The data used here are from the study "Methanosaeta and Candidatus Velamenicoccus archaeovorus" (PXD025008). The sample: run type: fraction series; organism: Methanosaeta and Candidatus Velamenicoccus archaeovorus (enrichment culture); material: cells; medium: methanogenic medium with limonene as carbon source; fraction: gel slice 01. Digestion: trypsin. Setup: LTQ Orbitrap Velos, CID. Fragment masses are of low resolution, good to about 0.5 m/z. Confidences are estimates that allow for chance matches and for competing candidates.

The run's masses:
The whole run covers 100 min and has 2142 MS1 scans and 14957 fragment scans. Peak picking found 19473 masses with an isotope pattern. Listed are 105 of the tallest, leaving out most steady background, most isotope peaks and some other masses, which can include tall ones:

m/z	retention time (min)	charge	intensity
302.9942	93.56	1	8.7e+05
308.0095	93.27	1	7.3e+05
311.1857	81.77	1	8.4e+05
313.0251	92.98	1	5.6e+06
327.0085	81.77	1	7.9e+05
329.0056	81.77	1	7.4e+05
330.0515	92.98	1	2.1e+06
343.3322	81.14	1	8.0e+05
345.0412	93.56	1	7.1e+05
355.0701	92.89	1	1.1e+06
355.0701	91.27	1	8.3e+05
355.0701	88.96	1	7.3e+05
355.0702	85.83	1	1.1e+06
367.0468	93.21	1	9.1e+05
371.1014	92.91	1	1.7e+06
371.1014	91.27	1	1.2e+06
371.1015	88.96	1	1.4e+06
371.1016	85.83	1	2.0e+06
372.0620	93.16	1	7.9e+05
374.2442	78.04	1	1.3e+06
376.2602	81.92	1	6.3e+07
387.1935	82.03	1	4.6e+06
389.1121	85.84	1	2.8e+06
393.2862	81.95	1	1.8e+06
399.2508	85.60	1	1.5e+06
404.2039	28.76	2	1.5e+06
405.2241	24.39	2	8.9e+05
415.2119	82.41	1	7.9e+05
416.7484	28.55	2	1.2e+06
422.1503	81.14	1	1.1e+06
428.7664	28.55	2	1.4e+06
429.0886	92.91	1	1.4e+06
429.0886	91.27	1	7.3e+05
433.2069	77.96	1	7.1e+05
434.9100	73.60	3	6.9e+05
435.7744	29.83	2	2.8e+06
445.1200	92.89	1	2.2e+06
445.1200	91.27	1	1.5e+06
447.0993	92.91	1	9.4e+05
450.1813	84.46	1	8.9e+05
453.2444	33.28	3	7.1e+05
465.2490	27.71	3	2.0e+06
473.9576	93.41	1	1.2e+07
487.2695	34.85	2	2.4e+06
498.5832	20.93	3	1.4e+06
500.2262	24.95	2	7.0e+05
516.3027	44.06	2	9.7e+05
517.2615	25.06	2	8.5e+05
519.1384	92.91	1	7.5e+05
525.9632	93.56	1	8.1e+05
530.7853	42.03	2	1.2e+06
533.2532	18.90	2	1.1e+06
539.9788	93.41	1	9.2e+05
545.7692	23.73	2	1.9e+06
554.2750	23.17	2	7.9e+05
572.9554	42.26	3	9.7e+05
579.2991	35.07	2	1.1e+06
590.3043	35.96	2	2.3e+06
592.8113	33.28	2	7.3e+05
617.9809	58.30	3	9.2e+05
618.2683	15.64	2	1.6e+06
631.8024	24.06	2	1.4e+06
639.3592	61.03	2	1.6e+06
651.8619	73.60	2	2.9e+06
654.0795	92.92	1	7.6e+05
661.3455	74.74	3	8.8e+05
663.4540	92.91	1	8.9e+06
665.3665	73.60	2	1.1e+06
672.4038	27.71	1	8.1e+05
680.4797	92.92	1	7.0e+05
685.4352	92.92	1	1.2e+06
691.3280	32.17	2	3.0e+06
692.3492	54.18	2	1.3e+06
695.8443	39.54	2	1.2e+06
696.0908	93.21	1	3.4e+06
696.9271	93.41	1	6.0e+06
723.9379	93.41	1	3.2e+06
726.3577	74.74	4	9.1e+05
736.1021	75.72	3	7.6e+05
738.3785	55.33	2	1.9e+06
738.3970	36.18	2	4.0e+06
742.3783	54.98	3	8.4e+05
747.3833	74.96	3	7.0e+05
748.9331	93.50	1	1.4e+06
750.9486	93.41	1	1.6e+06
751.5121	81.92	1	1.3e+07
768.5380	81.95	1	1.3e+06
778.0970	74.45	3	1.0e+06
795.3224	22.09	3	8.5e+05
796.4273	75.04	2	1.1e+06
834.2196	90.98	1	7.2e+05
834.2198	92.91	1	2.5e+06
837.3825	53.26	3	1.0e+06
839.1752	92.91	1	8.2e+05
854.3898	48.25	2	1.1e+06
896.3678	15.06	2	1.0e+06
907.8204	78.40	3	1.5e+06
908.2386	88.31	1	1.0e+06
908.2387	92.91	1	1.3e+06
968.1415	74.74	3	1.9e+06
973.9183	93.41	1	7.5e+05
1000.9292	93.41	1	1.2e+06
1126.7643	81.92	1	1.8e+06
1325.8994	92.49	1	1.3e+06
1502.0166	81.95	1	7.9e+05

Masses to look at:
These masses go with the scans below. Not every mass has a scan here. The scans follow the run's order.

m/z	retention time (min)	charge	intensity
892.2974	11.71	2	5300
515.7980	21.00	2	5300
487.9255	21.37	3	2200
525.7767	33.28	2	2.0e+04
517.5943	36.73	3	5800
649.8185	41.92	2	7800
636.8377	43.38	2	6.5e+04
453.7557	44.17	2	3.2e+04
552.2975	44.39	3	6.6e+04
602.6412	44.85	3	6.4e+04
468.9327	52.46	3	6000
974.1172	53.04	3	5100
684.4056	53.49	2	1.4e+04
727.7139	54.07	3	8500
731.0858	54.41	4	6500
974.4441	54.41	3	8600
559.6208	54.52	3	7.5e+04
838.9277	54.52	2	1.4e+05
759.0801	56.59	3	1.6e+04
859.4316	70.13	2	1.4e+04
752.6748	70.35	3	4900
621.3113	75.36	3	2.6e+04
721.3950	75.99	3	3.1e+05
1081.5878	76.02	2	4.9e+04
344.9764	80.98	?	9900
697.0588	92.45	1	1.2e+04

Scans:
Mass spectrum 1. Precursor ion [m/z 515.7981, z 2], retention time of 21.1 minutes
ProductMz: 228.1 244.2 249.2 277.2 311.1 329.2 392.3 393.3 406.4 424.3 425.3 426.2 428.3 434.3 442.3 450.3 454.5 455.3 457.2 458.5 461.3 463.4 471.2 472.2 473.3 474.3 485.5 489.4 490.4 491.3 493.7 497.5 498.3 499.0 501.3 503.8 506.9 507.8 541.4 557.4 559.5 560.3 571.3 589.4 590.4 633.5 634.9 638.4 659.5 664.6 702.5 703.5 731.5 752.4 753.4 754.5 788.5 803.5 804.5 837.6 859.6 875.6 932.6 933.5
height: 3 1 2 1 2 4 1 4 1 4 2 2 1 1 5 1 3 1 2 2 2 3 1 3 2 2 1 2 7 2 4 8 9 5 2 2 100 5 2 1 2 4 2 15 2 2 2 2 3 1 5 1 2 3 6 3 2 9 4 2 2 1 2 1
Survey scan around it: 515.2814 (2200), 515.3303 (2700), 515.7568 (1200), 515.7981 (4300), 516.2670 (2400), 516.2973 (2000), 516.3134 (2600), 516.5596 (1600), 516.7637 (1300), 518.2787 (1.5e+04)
Ranked matches:
  LNTIVTQNK (98%)
Peaks accounted for: 490.4 [y4+] | 589.4 [y5+] | 702.5 [y6+] | 803.5 [y7+] | 228.1 [b2+] | 329.2 [b3+] | 442.3 [b4+] | 541.4 [b5+] | 472.2 [y4-H2O+] | 571.3 [y5-H2O+] | 424.3 [b4-H2O+] | 752.4 [b7-H2O+] | 753.4 [b7-NH3+] | 506.9 [parent-H2O++] | 491.3 [y4+ iso1] | 590.4 [y5+ iso1] | 703.5 [y6+ iso1] | 754.5 [b7-NH3+ iso1] | 804.5 [y7+ iso1]

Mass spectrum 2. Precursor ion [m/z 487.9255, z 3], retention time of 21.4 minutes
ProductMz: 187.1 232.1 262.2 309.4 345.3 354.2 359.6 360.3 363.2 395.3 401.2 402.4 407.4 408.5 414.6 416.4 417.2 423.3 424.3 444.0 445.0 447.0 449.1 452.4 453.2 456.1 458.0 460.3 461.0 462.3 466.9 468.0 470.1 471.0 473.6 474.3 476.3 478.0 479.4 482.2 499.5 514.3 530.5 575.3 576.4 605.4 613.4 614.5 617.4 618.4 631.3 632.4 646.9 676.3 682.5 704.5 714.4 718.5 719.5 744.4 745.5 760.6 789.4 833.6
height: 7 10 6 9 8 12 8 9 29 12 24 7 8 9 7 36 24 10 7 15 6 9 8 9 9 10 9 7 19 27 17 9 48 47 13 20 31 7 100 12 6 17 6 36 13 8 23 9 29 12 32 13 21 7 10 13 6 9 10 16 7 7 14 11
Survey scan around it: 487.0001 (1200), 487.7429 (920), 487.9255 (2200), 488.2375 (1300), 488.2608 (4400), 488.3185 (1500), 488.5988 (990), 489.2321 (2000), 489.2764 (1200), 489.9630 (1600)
Ranked matches:
  RETEDLTSLNKR (95%)
Peaks accounted for: 530.5 [y4+] | 617.4 [y5+] | 309.4 [y5++] | 718.5 [y6+] | 416.4 [y7++] | 631.3 [b5+] | 744.4 [b6+] | 423.3 [b7++] | 466.9 [b8++] | 613.4 [b5-H2O+] | 482.2 [parent-H2O+++] | 614.5 [b5-H2O+ iso1] | 618.4 [y5+ iso1] | 632.4 [b5+ iso1] | 745.5 [b6+ iso1]

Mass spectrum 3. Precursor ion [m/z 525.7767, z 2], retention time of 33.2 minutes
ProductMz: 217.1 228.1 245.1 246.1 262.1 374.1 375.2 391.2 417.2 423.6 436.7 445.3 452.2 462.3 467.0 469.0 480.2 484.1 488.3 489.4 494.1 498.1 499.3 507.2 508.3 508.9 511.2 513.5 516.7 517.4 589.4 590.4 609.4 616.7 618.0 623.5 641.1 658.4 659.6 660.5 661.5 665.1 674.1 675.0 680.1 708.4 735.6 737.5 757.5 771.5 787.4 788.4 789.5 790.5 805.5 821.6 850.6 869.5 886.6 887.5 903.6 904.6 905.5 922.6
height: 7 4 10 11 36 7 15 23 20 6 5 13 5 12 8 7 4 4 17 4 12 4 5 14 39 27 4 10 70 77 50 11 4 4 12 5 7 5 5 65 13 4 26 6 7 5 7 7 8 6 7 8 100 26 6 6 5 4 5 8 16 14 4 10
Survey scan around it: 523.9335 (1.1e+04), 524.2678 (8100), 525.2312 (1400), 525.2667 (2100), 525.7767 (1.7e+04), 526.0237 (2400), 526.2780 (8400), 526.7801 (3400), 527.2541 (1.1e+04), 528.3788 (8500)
Ranked matches:
  FNEATLEVK (99%)
Peaks accounted for: 246.1 [y2+] | 375.2 [y3+] | 488.3 [y4+] | 589.4 [y5+] | 660.5 [y6+] | 789.5 [y7+] | 903.6 [y8+] | 452.2 [y8++] | 262.1 [b2+] | 391.2 [b3+] | 462.3 [b4+] | 805.5 [b7+] | 771.5 [y7-H2O+] | 245.1 [b2-NH3+] | 374.1 [b3-NH3+] | 445.3 [b4-NH3+] | 658.4 [b6-H2O+] | 787.4 [b7-H2O+] | 788.4 [b7-NH3+] | 887.5 [b8-NH3+] | 516.7 [parent-H2O++] | 489.4 [y4+ iso1] | 590.4 [y5+ iso1] | 661.5 [y6+ iso1] | 790.5 [y7+ iso1]

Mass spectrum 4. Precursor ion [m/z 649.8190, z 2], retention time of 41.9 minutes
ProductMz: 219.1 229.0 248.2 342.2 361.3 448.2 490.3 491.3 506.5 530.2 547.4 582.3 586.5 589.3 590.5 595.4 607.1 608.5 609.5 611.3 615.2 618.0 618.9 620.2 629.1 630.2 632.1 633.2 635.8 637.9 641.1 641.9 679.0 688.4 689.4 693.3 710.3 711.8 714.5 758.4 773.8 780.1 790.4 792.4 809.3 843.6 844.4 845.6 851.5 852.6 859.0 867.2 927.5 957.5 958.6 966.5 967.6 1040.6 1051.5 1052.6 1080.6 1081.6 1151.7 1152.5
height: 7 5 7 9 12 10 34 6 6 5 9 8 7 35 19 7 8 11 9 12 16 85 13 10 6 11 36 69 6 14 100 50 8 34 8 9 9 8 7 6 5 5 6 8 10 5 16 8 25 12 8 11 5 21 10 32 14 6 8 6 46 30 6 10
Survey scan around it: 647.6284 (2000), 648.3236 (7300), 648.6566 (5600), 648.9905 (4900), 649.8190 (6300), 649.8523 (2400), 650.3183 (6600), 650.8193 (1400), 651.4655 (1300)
Ranked matches:
  M[+15.9949]ANDYVVELTK (99%)
Peaks accounted for: 248.2 [y2+] | 361.3 [y3+] | 490.3 [y4+] | 589.3 [y5+] | 688.4 [y6+] | 851.5 [y7+] | 966.5 [y8+] | 1080.6 [y9+] | 1151.7 [y10+] | 219.1 [b2+] | 448.2 [b4+] | 611.3 [b5+] | 710.3 [b6+] | 809.3 [b7+] | 1051.5 [b9+] | 1152.5 [b10+] | 693.3 [b6-NH3+] | 792.4 [b7-NH3+] | 641.1 [parent-H2O++] | 491.3 [y4+ iso1] | 689.4 [y6+ iso1] | 852.6 [y7+ iso1] | 967.6 [y8+ iso1] | 1052.6 [b9+ iso1] | 1081.6 [y9+ iso1]

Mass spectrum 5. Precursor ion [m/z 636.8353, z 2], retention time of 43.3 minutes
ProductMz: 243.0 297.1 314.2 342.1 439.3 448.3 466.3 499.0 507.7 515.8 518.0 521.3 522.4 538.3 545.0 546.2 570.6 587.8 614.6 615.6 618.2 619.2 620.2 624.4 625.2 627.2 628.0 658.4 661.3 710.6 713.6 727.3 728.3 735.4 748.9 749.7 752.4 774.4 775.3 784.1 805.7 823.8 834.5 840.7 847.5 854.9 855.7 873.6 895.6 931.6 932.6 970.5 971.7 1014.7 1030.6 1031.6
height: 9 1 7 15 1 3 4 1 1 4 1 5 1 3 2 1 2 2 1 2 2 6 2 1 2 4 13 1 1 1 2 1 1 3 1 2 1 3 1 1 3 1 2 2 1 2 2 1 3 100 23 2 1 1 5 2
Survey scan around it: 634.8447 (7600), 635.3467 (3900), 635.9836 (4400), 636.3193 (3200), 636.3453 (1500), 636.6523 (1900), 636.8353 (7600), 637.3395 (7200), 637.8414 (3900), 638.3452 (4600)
Ranked matches:
  GGQVPVVDFAGAR (99%)
Peaks accounted for: 931.6 [y9+] | 466.3 [y9++] | 1030.6 [y10+] | 515.8 [y10++] | 243.0 [b3+] | 342.1 [b4+] | 538.3 [b6+] | 618.2 [y6-H2O+] | 619.2 [y6-NH3+] | 314.2 [a4+] | 628.0 [parent-H2O++] | 620.2 [y6-NH3+ iso1] | 932.6 [y9+ iso1] | 1031.6 [y10+ iso1]

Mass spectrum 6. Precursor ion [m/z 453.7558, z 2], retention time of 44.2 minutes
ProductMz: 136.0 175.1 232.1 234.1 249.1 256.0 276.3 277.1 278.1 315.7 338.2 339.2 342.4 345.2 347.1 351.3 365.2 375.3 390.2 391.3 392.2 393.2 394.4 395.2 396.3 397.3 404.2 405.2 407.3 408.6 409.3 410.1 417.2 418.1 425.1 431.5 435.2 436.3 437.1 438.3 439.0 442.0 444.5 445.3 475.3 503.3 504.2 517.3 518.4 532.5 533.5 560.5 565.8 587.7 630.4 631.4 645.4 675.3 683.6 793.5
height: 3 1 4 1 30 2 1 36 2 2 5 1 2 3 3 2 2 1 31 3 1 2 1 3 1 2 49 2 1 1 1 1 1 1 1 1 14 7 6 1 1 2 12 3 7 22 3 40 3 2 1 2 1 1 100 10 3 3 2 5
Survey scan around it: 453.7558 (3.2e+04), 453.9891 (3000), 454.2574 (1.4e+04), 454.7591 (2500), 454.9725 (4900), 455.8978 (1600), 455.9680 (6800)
Ranked matches:
  IYLLGDGR (99%)
Peaks accounted for: 232.1 [y2+] | 347.1 [y3+] | 404.2 [y4+] | 517.3 [y5+] | 630.4 [y6+] | 315.7 [y6++] | 793.5 [y7+] | 397.3 [y7++] | 277.1 [b2+] | 390.2 [b3+] | 503.3 [b4+] | 675.3 [b6+] | 249.1 [a2+] | 475.3 [a4+] | 444.5 [parent-H2O++] | 136.0 [Y immonium] | 391.3 [b3+ iso1] | 405.2 [y4+ iso1] | 504.2 [b4+ iso1] | 518.4 [y5+ iso1] | 631.4 [y6+ iso1]

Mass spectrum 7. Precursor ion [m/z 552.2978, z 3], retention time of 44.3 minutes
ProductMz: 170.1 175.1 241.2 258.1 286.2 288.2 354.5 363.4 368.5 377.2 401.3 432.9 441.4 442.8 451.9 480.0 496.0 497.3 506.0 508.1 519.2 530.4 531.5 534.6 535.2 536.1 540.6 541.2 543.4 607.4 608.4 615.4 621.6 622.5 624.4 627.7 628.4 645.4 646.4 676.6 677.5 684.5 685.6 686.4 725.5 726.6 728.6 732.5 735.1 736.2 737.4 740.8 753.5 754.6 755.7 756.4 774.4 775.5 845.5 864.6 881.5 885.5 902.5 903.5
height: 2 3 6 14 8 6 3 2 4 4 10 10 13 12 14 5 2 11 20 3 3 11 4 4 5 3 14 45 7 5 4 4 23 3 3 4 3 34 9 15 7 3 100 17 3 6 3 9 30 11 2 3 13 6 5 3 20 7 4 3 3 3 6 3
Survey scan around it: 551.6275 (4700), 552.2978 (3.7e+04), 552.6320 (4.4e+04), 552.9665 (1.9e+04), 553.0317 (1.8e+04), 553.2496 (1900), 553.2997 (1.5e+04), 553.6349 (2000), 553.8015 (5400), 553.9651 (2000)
Ranked matches:
  WVKPIEQEDEILR (99%)
Peaks accounted for: 175.1 [y1+] | 288.2 [y2+] | 401.3 [y3+] | 530.4 [y4+] | 645.4 [y5+] | 774.4 [y6+] | 902.5 [y7+] | 451.9 [y7++] | 621.6 [y10++] | 685.6 [y11++] | 735.1 [y12++] | 286.2 [b2+] | 624.4 [b5+] | 753.5 [b6+] | 881.5 [b7+] | 441.4 [b7++] | 506.0 [b8++] | 684.5 [b11++] | 442.8 [y7-H2O++] | 676.6 [y11-H2O++] | 607.4 [b5-NH3+] | 258.1 [a2+] | 531.5 [y4+ iso1] | 646.4 [y5+ iso1] | 754.6 [b6+ iso1] | 775.5 [y6+ iso1] | 903.5 [y7+ iso1]

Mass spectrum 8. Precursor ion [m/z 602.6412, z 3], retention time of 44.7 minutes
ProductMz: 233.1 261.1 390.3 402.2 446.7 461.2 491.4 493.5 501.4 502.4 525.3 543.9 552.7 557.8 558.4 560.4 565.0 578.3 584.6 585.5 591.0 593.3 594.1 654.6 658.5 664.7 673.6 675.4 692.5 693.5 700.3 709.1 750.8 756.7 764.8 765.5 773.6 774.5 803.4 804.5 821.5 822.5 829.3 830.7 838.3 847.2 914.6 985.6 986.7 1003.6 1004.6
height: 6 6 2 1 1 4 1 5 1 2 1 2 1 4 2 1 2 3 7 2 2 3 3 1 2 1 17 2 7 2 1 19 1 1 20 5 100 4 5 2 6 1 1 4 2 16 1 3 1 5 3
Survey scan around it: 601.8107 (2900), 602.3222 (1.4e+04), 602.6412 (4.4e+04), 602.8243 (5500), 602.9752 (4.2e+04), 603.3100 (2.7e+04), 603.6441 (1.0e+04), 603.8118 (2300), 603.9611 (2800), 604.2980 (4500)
Ranked matches:
  IFEAPKDLAENSNVMK (99%)
Peaks accounted for: 578.3 [y5+] | 692.5 [y6+] | 673.6 [y12++] | 709.1 [y13++] | 773.6 [y14++] | 847.2 [y15++] | 390.3 [b3+] | 461.2 [b4+] | 985.6 [b9+] | 493.5 [b9++] | 557.8 [b10++] | 830.7 [b15++] | 675.4 [y6-NH3+] | 803.4 [y7-H2O+] | 233.1 [a2+] | 764.8 [b14++ or y14-H2O++] | 693.5 [y6+ iso1] | 986.7 [b9+ iso1]

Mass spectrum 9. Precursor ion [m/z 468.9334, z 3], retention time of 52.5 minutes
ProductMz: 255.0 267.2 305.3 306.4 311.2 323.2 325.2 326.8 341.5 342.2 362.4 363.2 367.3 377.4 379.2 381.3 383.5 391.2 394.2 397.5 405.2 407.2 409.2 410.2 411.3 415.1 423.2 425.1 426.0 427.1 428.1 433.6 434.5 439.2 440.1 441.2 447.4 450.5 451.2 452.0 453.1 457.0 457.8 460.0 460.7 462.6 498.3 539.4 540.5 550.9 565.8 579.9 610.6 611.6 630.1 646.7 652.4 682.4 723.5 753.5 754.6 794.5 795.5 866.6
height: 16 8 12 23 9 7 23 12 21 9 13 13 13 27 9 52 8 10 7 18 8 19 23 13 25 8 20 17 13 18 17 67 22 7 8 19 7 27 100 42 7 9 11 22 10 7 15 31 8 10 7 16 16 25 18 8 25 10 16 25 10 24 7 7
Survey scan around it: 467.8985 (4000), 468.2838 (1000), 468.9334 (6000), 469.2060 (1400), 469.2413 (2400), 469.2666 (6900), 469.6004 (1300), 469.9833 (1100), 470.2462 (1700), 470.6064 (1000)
Ranked matches:
  IGGAQAIAALAYGTK (99%)
Peaks accounted for: 305.3 [y3+] | 539.4 [y5+] | 652.4 [y6+] | 326.8 [y6++] | 723.5 [y7+] | 362.4 [y7++] | 794.5 [y8+] | 646.7 [y14++] | 498.3 [b6+] | 306.4 [b7++] | 682.4 [b8+] | 753.5 [b9+] | 377.4 [b9++] | 866.6 [b10+] | 433.6 [b10++] | 550.9 [b12++] | 630.1 [b14++] | 540.5 [y5+ iso1] | 754.6 [b9+ iso1] | 795.5 [y8+ iso1]

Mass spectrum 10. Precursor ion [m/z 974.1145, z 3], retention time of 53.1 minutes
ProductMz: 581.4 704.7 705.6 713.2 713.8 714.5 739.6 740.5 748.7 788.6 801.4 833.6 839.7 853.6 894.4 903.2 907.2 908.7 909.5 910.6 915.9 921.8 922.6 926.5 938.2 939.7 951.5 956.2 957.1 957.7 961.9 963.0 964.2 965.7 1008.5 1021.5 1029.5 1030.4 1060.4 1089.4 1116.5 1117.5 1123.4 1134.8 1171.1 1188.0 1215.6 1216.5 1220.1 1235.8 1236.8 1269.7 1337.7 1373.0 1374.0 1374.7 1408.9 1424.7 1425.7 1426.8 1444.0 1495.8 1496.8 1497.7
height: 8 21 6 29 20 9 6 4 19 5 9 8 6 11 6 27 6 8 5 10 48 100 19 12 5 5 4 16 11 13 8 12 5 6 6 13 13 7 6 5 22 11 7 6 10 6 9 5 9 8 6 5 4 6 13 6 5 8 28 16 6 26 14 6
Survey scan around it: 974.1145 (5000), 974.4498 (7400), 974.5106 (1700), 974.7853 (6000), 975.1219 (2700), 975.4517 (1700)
Ranked matches:
  ASPQYEDDYKNIAPLVSNNGYDYQR (99%)
Peaks accounted for: 581.4 [y4+] | 801.4 [y6+] | 1029.5 [y8+] | 1116.5 [y9+] | 1215.6 [y10+] | 1425.7 [y12+] | 713.8 [y12++] | 926.5 [y16++] | 921.8 [y23+++] | 1424.7 [b12+] | 1495.8 [b13+] | 748.7 [b13++] | 903.2 [b16++] | 1374.0 [b24++] | 853.6 [b15++ or y15-H2O++] | 915.9 [y23-H2O+++ or y23-NH3+++] | 1030.4 [y8+ iso1] | 1117.5 [y9+ iso1] | 1216.5 [y10+ iso1] | 1426.8 [y12+ iso1]

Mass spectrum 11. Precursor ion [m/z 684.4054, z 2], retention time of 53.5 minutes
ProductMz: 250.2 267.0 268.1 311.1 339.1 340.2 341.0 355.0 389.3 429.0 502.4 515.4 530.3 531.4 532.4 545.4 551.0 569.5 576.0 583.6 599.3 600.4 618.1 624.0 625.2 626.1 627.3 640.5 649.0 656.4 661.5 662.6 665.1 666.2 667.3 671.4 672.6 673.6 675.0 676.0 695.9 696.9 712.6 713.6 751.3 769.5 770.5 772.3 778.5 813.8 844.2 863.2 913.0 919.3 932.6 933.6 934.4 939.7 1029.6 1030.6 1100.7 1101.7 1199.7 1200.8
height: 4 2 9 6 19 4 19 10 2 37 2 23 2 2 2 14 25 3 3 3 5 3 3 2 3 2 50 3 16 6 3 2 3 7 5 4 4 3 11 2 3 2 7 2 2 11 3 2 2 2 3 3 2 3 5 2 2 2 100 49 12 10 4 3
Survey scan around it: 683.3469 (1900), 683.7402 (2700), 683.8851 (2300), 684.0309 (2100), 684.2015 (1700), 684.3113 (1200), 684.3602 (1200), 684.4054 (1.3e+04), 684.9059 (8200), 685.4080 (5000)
Ranked matches:
  APVAPYGPILTIR (99%)
Peaks accounted for: 389.3 [y3+] | 502.4 [y4+] | 712.6 [y6+] | 769.5 [y7+] | 932.6 [y8+] | 1029.6 [y9+] | 515.4 [y9++] | 1100.7 [y10+] | 551.0 [y10++] | 1199.7 [y11+] | 649.0 [y12++] | 268.1 [b3+] | 339.1 [b4+] | 599.3 [b6+] | 656.4 [b7+] | 250.2 [b3-H2O+] | 311.1 [a4+] | 713.6 [y6+ iso1] | 770.5 [y7+ iso1] | 933.6 [y8+ iso1] | 1030.6 [y9+ iso1] | 1101.7 [y10+ iso1] | 1200.8 [y11+ iso1]

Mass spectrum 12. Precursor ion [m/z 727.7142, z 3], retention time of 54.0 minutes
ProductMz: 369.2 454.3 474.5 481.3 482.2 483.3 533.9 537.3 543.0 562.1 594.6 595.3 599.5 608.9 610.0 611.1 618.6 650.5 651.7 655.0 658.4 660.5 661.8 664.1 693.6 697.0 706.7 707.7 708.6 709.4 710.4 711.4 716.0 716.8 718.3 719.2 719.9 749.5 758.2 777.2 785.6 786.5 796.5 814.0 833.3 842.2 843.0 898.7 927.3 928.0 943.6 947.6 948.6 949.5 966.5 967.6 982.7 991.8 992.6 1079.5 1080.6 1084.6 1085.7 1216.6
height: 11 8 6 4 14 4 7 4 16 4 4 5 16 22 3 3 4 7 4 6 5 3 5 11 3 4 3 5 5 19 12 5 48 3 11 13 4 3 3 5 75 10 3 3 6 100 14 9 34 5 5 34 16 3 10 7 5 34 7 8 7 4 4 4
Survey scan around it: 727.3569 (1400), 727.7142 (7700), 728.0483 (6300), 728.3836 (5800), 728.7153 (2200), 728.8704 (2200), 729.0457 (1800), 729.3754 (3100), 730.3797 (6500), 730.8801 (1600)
Ranked matches:
  QAEGLLDQEIHPTVIAAGYR (99%)
Peaks accounted for: 537.3 [y5+] | 650.5 [y6+] | 749.5 [y7+] | 947.6 [y9+] | 1084.6 [y10+] | 543.0 [y10++] | 664.1 [y12++] | 785.6 [y14++] | 842.2 [y15++] | 898.7 [y16++] | 927.3 [y17++] | 991.8 [y18++] | 369.2 [b4-NH3+] | 481.3 [b5-H2O+] | 482.2 [b5-NH3+] | 595.3 [b6-NH3+] | 709.4 [b7-H2O+] | 966.5 [b9-H2O+] | 1079.5 [b10-H2O+] | 1216.6 [b11-H2O+] | 608.9 [b11-H2O++] | 599.5 [y11++ or y16+++] | 719.2 [y13-H2O++ or y13-NH3++] | 483.3 [b5-NH3+ iso1] | 948.6 [y9+ iso1] | 967.6 [b9-H2O+ iso1] | 1080.6 [b10-H2O+ iso1]

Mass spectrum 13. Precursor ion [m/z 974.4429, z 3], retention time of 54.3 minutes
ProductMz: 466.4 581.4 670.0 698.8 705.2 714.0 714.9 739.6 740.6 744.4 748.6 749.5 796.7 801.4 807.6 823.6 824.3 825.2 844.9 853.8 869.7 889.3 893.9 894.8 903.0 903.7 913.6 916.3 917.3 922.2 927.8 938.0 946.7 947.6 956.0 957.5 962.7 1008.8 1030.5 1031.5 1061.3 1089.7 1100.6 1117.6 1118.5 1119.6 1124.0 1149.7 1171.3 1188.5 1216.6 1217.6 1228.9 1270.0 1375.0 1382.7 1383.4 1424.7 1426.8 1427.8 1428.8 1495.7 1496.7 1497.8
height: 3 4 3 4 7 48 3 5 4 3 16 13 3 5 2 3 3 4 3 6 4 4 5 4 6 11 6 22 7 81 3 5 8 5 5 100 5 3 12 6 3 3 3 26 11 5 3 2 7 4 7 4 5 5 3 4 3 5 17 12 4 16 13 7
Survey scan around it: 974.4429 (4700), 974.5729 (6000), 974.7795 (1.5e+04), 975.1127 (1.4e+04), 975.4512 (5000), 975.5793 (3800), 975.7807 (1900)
Against scan 10, the neutral mass is about 0.99 Da heavier. The peaks in common include scan 10's b12+, b13+, b13++, b16++, y4+, y6+, y12++ and y23+++.
Ranked matches:
  ASPQYEDDYKNIAPLVSNN[+0.9840]GYDYQR (95%)
Peaks accounted for: 466.4 [y3+] | 581.4 [y4+] | 744.4 [y5+] | 801.4 [y6+] | 1030.5 [y8+] | 1117.6 [y9+] | 1216.6 [y10+] | 1426.8 [y12+] | 714.0 [y12++] | 1008.8 [y17++] | 922.2 [y23+++] | 1424.7 [b12+] | 1495.7 [b13+] | 748.6 [b13++] | 903.0 [b16++] | 946.7 [b17++] | 1061.3 [b19++] | 1089.7 [b20++] | 1171.3 [b21++] | 1031.5 [y8+ iso1] | 1118.5 [y9+ iso1] | 1217.6 [y10+ iso1] | 1427.8 [y12+ iso1] | 1496.7 [b13+ iso1]

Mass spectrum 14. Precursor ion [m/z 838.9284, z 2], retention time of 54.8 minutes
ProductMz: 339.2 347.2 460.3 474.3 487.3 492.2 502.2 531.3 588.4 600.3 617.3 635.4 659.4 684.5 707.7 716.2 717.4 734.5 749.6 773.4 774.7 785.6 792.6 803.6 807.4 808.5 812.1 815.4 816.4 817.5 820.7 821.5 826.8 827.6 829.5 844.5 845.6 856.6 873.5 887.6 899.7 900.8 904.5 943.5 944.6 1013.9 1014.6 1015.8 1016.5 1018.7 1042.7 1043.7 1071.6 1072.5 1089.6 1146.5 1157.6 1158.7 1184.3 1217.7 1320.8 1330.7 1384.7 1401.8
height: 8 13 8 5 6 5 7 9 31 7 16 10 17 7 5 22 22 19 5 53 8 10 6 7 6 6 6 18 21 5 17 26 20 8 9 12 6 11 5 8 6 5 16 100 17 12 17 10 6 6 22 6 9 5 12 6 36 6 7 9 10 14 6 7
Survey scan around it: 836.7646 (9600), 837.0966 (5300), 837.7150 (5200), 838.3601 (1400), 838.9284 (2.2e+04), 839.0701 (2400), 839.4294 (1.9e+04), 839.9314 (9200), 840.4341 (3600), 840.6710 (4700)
Ranked matches:
  ELNYDVVANAGALAEK (99%)
Peaks accounted for: 347.2 [y3+] | 460.3 [y4+] | 531.3 [y5+] | 588.4 [y6+] | 659.4 [y7+] | 773.4 [y8+] | 844.5 [y9+] | 943.5 [y10+] | 1042.7 [y11+] | 1157.6 [y12+] | 1320.8 [y13+] | 635.4 [b5+] | 734.5 [b6+] | 904.5 [b8+] | 1018.7 [b9+] | 1089.6 [b10+] | 1146.5 [b11+] | 1217.7 [b12+] | 1330.7 [b13+] | 1401.8 [b14+] | 339.2 [b3-H2O+] | 502.2 [b4-H2O+] | 617.3 [b5-H2O+] | 717.4 [b6-NH3+] | 815.4 [b7-H2O+] | 816.4 [b7-NH3+] | 1071.6 [b10-H2O+] | 1384.7 [b14-NH3+] | 492.2 [a4+] | 817.5 [b7-NH3+ iso1] | 845.6 [y9+ iso1] | 944.6 [y10+ iso1] | 1043.7 [y11+ iso1] | 1158.7 [y12+ iso1]

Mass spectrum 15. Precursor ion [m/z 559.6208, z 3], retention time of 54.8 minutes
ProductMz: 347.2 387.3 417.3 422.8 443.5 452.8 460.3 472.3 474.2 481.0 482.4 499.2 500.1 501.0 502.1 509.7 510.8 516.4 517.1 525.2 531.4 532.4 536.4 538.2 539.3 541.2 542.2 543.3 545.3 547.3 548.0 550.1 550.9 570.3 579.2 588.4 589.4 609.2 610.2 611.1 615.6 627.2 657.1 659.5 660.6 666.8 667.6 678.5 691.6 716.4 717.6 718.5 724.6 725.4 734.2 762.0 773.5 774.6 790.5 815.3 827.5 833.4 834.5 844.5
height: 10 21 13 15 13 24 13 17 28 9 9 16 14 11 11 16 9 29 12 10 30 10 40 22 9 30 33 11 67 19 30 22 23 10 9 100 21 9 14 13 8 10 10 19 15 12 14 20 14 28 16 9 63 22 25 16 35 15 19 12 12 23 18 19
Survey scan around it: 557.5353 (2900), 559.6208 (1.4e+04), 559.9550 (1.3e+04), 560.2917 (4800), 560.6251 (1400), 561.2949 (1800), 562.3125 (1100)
Same neutral mass as scan 14, in a different charge state and at about the same time. Shared peaks include scan 14's b6+, y3+, y4+, y5+, y6+, y7+, y8+ and y9+.
Ranked matches:
  ELNYDVVANAGALAEK (99%)
Peaks accounted for: 347.2 [y3+] | 460.3 [y4+] | 531.4 [y5+] | 588.4 [y6+] | 659.5 [y7+] | 773.5 [y8+] | 387.3 [y8++] | 844.5 [y9+] | 422.8 [y9++] | 472.3 [y10++] | 734.2 [b6+] | 833.4 [b7+] | 452.8 [b8++] | 509.7 [b9++] | 545.3 [b10++] | 716.4 [b6-H2O+] | 536.4 [b10-H2O++] | 532.4 [y5+ iso1] | 589.4 [y6+ iso1] | 717.6 [b6-H2O+ iso1]

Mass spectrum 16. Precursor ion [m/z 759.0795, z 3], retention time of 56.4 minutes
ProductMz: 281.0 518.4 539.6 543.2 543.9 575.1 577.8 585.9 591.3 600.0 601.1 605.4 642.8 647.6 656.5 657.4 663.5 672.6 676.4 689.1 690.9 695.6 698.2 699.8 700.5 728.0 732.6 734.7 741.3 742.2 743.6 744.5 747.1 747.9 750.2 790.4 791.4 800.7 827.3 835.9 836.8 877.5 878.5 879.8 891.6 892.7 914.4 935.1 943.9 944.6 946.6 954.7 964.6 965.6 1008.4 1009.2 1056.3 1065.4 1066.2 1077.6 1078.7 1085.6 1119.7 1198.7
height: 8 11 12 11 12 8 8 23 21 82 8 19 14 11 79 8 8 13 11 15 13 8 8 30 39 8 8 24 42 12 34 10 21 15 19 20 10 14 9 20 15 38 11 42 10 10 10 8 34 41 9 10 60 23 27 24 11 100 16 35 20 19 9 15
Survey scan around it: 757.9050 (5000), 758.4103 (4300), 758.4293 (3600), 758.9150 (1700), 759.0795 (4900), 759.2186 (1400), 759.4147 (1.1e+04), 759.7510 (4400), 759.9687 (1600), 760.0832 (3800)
Ranked matches:
  ASRPILYIGGGIISSNASEELK (99%)
Peaks accounted for: 518.4 [y4+] | 605.4 [y5+] | 676.4 [y6+] | 790.4 [y7+] | 877.5 [y8+] | 964.6 [y9+] | 1077.6 [y10+] | 914.4 [b8+] | 1085.6 [b11+] | 1198.7 [b12+] | 600.0 [b12++] | 656.5 [b13++] | 699.8 [b14++] | 743.6 [b15++] | 800.7 [b16++] | 835.9 [b17++] | 879.8 [b18++] | 943.9 [b19++] | 1008.4 [b20++] | 1065.4 [b21++] | 672.6 [y14-H2O++] | 647.6 [b13-H2O++] | 690.9 [b14-H2O++] | 935.1 [b19-H2O++] | 1056.3 [b21-H2O++] | 791.4 [y7+ iso1] | 878.5 [y8+ iso1] | 965.6 [y9+ iso1] | 1078.7 [y10+ iso1]

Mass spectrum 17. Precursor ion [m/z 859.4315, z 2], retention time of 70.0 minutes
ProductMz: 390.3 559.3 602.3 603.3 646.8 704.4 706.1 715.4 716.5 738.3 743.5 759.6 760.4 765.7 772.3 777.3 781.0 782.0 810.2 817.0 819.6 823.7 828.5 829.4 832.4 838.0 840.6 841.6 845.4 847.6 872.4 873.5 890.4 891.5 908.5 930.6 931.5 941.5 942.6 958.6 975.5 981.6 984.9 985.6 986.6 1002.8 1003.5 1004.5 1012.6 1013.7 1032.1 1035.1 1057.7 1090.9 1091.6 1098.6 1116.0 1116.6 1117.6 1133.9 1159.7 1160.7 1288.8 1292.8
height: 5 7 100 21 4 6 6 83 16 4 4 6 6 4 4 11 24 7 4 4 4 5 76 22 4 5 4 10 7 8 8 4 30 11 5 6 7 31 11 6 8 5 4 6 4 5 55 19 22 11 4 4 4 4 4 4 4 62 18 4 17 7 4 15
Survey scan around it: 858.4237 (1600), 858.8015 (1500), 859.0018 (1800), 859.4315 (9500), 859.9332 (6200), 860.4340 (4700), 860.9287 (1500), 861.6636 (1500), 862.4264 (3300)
Ranked matches:
  WGGEEFAIILPDTNR (99%)
Peaks accounted for: 390.3 [y3+] | 602.3 [y5+] | 715.4 [y6+] | 828.5 [y7+] | 941.5 [y8+] | 1012.6 [y9+] | 1159.7 [y10+] | 1288.8 [y11+] | 559.3 [b5+] | 777.3 [b7+] | 890.4 [b8+] | 1003.5 [b9+] | 1116.6 [b10+] | 872.4 [b8-H2O+] | 985.6 [b9-H2O+] | 1098.6 [b10-H2O+] | 975.5 [a9+] | 603.3 [y5+ iso1] | 716.5 [y6+ iso1] | 829.4 [y7+ iso1] | 873.5 [b8-H2O+ iso1] | 891.5 [b8+ iso1] | 942.6 [y8+ iso1] | 986.6 [b9-H2O+ iso1] | 1004.5 [b9+ iso1] | 1013.7 [y9+ iso1] | 1117.6 [b10+ iso1] | 1160.7 [y10+ iso1]

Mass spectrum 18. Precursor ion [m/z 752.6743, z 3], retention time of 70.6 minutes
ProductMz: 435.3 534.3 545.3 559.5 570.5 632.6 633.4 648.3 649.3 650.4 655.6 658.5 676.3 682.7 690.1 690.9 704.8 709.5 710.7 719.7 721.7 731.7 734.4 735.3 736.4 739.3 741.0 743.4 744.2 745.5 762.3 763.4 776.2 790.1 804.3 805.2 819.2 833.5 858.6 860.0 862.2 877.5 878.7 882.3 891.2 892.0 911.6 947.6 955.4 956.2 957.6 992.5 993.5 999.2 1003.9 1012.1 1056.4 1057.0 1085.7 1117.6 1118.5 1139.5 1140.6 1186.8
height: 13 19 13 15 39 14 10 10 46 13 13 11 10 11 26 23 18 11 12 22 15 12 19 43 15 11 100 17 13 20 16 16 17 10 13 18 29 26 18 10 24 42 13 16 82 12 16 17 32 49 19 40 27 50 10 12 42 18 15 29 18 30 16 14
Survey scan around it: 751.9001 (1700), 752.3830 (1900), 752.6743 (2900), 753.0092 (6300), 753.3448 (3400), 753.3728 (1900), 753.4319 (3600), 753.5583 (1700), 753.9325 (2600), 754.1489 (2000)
Ranked matches:
  GSDSEDDLKGLFDDLDVNSSK (99%)
Peaks accounted for: 435.3 [y4+] | 534.3 [y5+] | 649.3 [y6+] | 762.3 [y7+] | 877.5 [y8+] | 992.5 [y9+] | 1139.5 [y10+] | 570.5 [y10++] | 655.6 [y12++] | 833.5 [y15++] | 891.2 [y16++] | 955.4 [y17++] | 999.2 [y18++] | 1056.4 [y19++] | 1117.6 [b11+] | 559.5 [b11++] | 804.3 [b15++] | 862.2 [b16++] | 911.6 [b17++] | 1012.1 [b19++] | 650.4 [y6+ iso1] | 878.7 [y8+ iso1] | 993.5 [y9+ iso1] | 1118.5 [b11+ iso1] | 1140.6 [y10+ iso1]

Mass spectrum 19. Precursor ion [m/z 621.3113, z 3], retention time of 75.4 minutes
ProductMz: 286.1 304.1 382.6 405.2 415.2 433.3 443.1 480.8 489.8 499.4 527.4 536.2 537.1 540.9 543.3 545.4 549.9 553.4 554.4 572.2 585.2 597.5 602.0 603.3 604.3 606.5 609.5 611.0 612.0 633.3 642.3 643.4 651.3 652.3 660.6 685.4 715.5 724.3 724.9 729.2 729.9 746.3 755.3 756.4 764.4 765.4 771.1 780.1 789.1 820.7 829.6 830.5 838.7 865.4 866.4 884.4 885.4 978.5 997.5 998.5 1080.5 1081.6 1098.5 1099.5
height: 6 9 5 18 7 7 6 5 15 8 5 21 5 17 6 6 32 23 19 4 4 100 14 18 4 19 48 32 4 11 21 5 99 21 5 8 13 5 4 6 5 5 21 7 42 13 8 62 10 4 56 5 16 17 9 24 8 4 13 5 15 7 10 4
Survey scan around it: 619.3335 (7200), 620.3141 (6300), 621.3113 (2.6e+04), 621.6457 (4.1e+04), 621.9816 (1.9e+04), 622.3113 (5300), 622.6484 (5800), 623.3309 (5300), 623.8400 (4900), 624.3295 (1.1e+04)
Ranked matches:
  GEVEQVLELTLDMTER (99%)
Peaks accounted for: 304.1 [y2+] | 405.2 [y3+] | 536.2 [y4+] | 651.3 [y5+] | 764.4 [y6+] | 865.4 [y7+] | 433.3 [y7++] | 978.5 [y8+] | 489.8 [y8++] | 611.0 [y10++] | 724.3 [y12++] | 789.1 [y13++] | 838.7 [y14++] | 286.1 [b3+] | 415.2 [b4+] | 543.3 [b5+] | 642.3 [b6+] | 755.3 [b7+] | 884.4 [b8+] | 997.5 [b9+] | 499.4 [b9++] | 1098.5 [b10+] | 549.9 [b10++] | 606.5 [b11++] | 780.1 [b14++] | 633.3 [y5-H2O+] | 746.3 [y6-H2O+] | 602.0 [y10-H2O++] | 715.5 [y12-H2O++] | 829.6 [y14-H2O++] | 1080.5 [b10-H2O+] | 540.9 [b10-H2O++] | 597.5 [b11-H2O++] | 771.1 [b14-H2O++] | 537.1 [y4+ iso1] | 643.4 [b6+ iso1] | 652.3 [y5+ iso1] | 756.4 [b7+ iso1] | 765.4 [y6+ iso1] | 866.4 [y7+ iso1] | 885.4 [b8+ iso1] | 998.5 [b9+ iso1] | 1099.5 [b10+ iso1]

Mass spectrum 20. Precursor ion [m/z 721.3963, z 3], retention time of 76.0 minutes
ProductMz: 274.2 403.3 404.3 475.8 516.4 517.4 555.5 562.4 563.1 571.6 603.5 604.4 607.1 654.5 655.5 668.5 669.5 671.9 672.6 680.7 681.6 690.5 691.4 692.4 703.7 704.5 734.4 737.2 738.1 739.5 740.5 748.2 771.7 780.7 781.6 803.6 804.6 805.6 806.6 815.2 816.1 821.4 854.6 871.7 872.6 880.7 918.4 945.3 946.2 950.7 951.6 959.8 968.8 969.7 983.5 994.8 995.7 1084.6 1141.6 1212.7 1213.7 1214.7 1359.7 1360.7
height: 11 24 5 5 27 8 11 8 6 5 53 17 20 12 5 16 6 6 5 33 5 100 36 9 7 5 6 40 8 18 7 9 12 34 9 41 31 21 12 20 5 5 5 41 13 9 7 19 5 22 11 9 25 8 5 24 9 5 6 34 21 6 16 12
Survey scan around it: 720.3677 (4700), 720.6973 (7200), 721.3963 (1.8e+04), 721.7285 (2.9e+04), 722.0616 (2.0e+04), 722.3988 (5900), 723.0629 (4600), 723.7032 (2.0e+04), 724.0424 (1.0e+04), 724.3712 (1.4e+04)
Ranked matches:
  IITNLLADETGAFLSSLEVR (99%)
Peaks accounted for: 274.2 [y2+] | 403.3 [y3+] | 516.4 [y4+] | 603.5 [y5+] | 690.5 [y6+] | 803.6 [y7+] | 950.7 [y8+] | 475.8 [y8++] | 748.2 [y14++] | 968.8 [y18++] | 555.5 [b5+] | 668.5 [b6+] | 854.6 [b8+] | 983.5 [b9+] | 1084.6 [b10+] | 1141.6 [b11+] | 571.6 [b11++] | 1212.7 [b12+] | 607.1 [b12++] | 1359.7 [b13+] | 680.7 [b13++] | 737.2 [b14++] | 780.7 [b15++] | 880.7 [b17++] | 945.3 [b18++] | 994.8 [b19++] | 959.8 [y18-H2O++] | 562.4 [b11-H2O++] | 771.7 [b15-H2O++] | 815.2 [b16-H2O++] | 871.7 [b17-H2O++] | 404.3 [y3+ iso1] | 517.4 [y4+ iso1] | 604.4 [y5+ iso1] | 669.5 [b6+ iso1] | 691.4 [y6+ iso1] | 951.6 [y8+ iso1] | 1213.7 [b12+ iso1] | 1360.7 [b13+ iso1]

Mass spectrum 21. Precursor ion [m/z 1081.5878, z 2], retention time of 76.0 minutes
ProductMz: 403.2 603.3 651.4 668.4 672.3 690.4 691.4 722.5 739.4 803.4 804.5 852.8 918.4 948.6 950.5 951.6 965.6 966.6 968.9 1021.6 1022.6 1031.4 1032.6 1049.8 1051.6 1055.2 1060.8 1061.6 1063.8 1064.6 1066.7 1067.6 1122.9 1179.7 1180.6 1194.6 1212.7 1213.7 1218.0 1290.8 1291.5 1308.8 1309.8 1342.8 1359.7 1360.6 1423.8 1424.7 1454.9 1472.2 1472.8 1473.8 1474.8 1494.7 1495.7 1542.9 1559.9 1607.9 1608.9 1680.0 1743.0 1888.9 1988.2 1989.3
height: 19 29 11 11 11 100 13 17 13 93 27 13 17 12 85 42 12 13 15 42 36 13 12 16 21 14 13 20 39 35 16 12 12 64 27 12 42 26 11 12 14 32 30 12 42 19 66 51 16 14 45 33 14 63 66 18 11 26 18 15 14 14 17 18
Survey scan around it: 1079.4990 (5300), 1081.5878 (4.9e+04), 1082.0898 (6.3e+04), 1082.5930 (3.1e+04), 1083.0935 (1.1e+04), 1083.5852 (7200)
The same neutral mass as scan 20, at another charge and at about the same time. Recurring here: that scan's b6+, b12+, b13+, y3+, y5+, y6+, y7+ and y8+.
Ranked matches:
  IITNLLADETGAFLSSLEVR (99%)
Peaks accounted for: 403.2 [y3+] | 603.3 [y5+] | 690.4 [y6+] | 803.4 [y7+] | 950.5 [y8+] | 1021.6 [y9+] | 1179.7 [y11+] | 1308.8 [y12+] | 1423.8 [y13+] | 1494.7 [y14+] | 1607.9 [y15+] | 668.4 [b6+] | 739.4 [b7+] | 1212.7 [b12+] | 1359.7 [b13+] | 1472.8 [b14+] | 1559.9 [b15+] | 1888.9 [b18+] | 1988.2 [b19+] | 672.3 [y6-H2O+] | 1061.6 [y10-NH3+] | 651.4 [b6-NH3+] | 722.5 [b7-NH3+] | 965.6 [b9-H2O+] | 966.6 [b9-NH3+] | 1194.6 [b12-H2O+] | 1342.8 [b13-NH3+] | 1454.9 [b14-H2O+] | 1743.0 [b17-NH3+] | 691.4 [y6+ iso1] | 804.5 [y7+ iso1] | 951.6 [y8+ iso1] | 1180.6 [y11+ iso1] | 1213.7 [b12+ iso1] | 1309.8 [y12+ iso1] | 1360.6 [b13+ iso1] | 1424.7 [y13+ iso1] | 1473.8 [b14+ iso1] | 1495.7 [y14+ iso1] | 1608.9 [y15+ iso1] | 1989.3 [b19+ iso1]

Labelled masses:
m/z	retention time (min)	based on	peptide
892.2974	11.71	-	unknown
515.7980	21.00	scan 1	LNTIVTQNK
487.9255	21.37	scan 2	RETEDLTSLNKR
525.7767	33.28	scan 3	FNEATLEVK
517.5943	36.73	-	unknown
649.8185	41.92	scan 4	M[+15.9949]ANDYVVELTK
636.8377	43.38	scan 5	GGQVPVVDFAGAR
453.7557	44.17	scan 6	IYLLGDGR
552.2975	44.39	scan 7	WVKPIEQEDEILR
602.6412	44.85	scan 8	IFEAPKDLAENSNVMK
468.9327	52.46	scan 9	IGGAQAIAALAYGTK
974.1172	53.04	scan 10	ASPQYEDDYKNIAPLVSNNGYDYQR
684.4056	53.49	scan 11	APVAPYGPILTIR
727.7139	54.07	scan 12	QAEGLLDQEIHPTVIAAGYR
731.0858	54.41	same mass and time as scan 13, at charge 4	ASPQYEDDYKNIAPLVSNN[+0.9840]GYDYQR
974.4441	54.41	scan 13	ASPQYEDDYKNIAPLVSNN[+0.9840]GYDYQR
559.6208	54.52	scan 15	ELNYDVVANAGALAEK
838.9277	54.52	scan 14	ELNYDVVANAGALAEK
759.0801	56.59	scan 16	ASRPILYIGGGIISSNASEELK
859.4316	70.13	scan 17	WGGEEFAIILPDTNR
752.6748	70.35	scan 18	GSDSEDDLKGLFDDLDVNSSK
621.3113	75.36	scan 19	GEVEQVLELTLDMTER
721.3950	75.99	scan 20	IITNLLADETGAFLSSLEVR
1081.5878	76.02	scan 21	IITNLLADETGAFLSSLEVR
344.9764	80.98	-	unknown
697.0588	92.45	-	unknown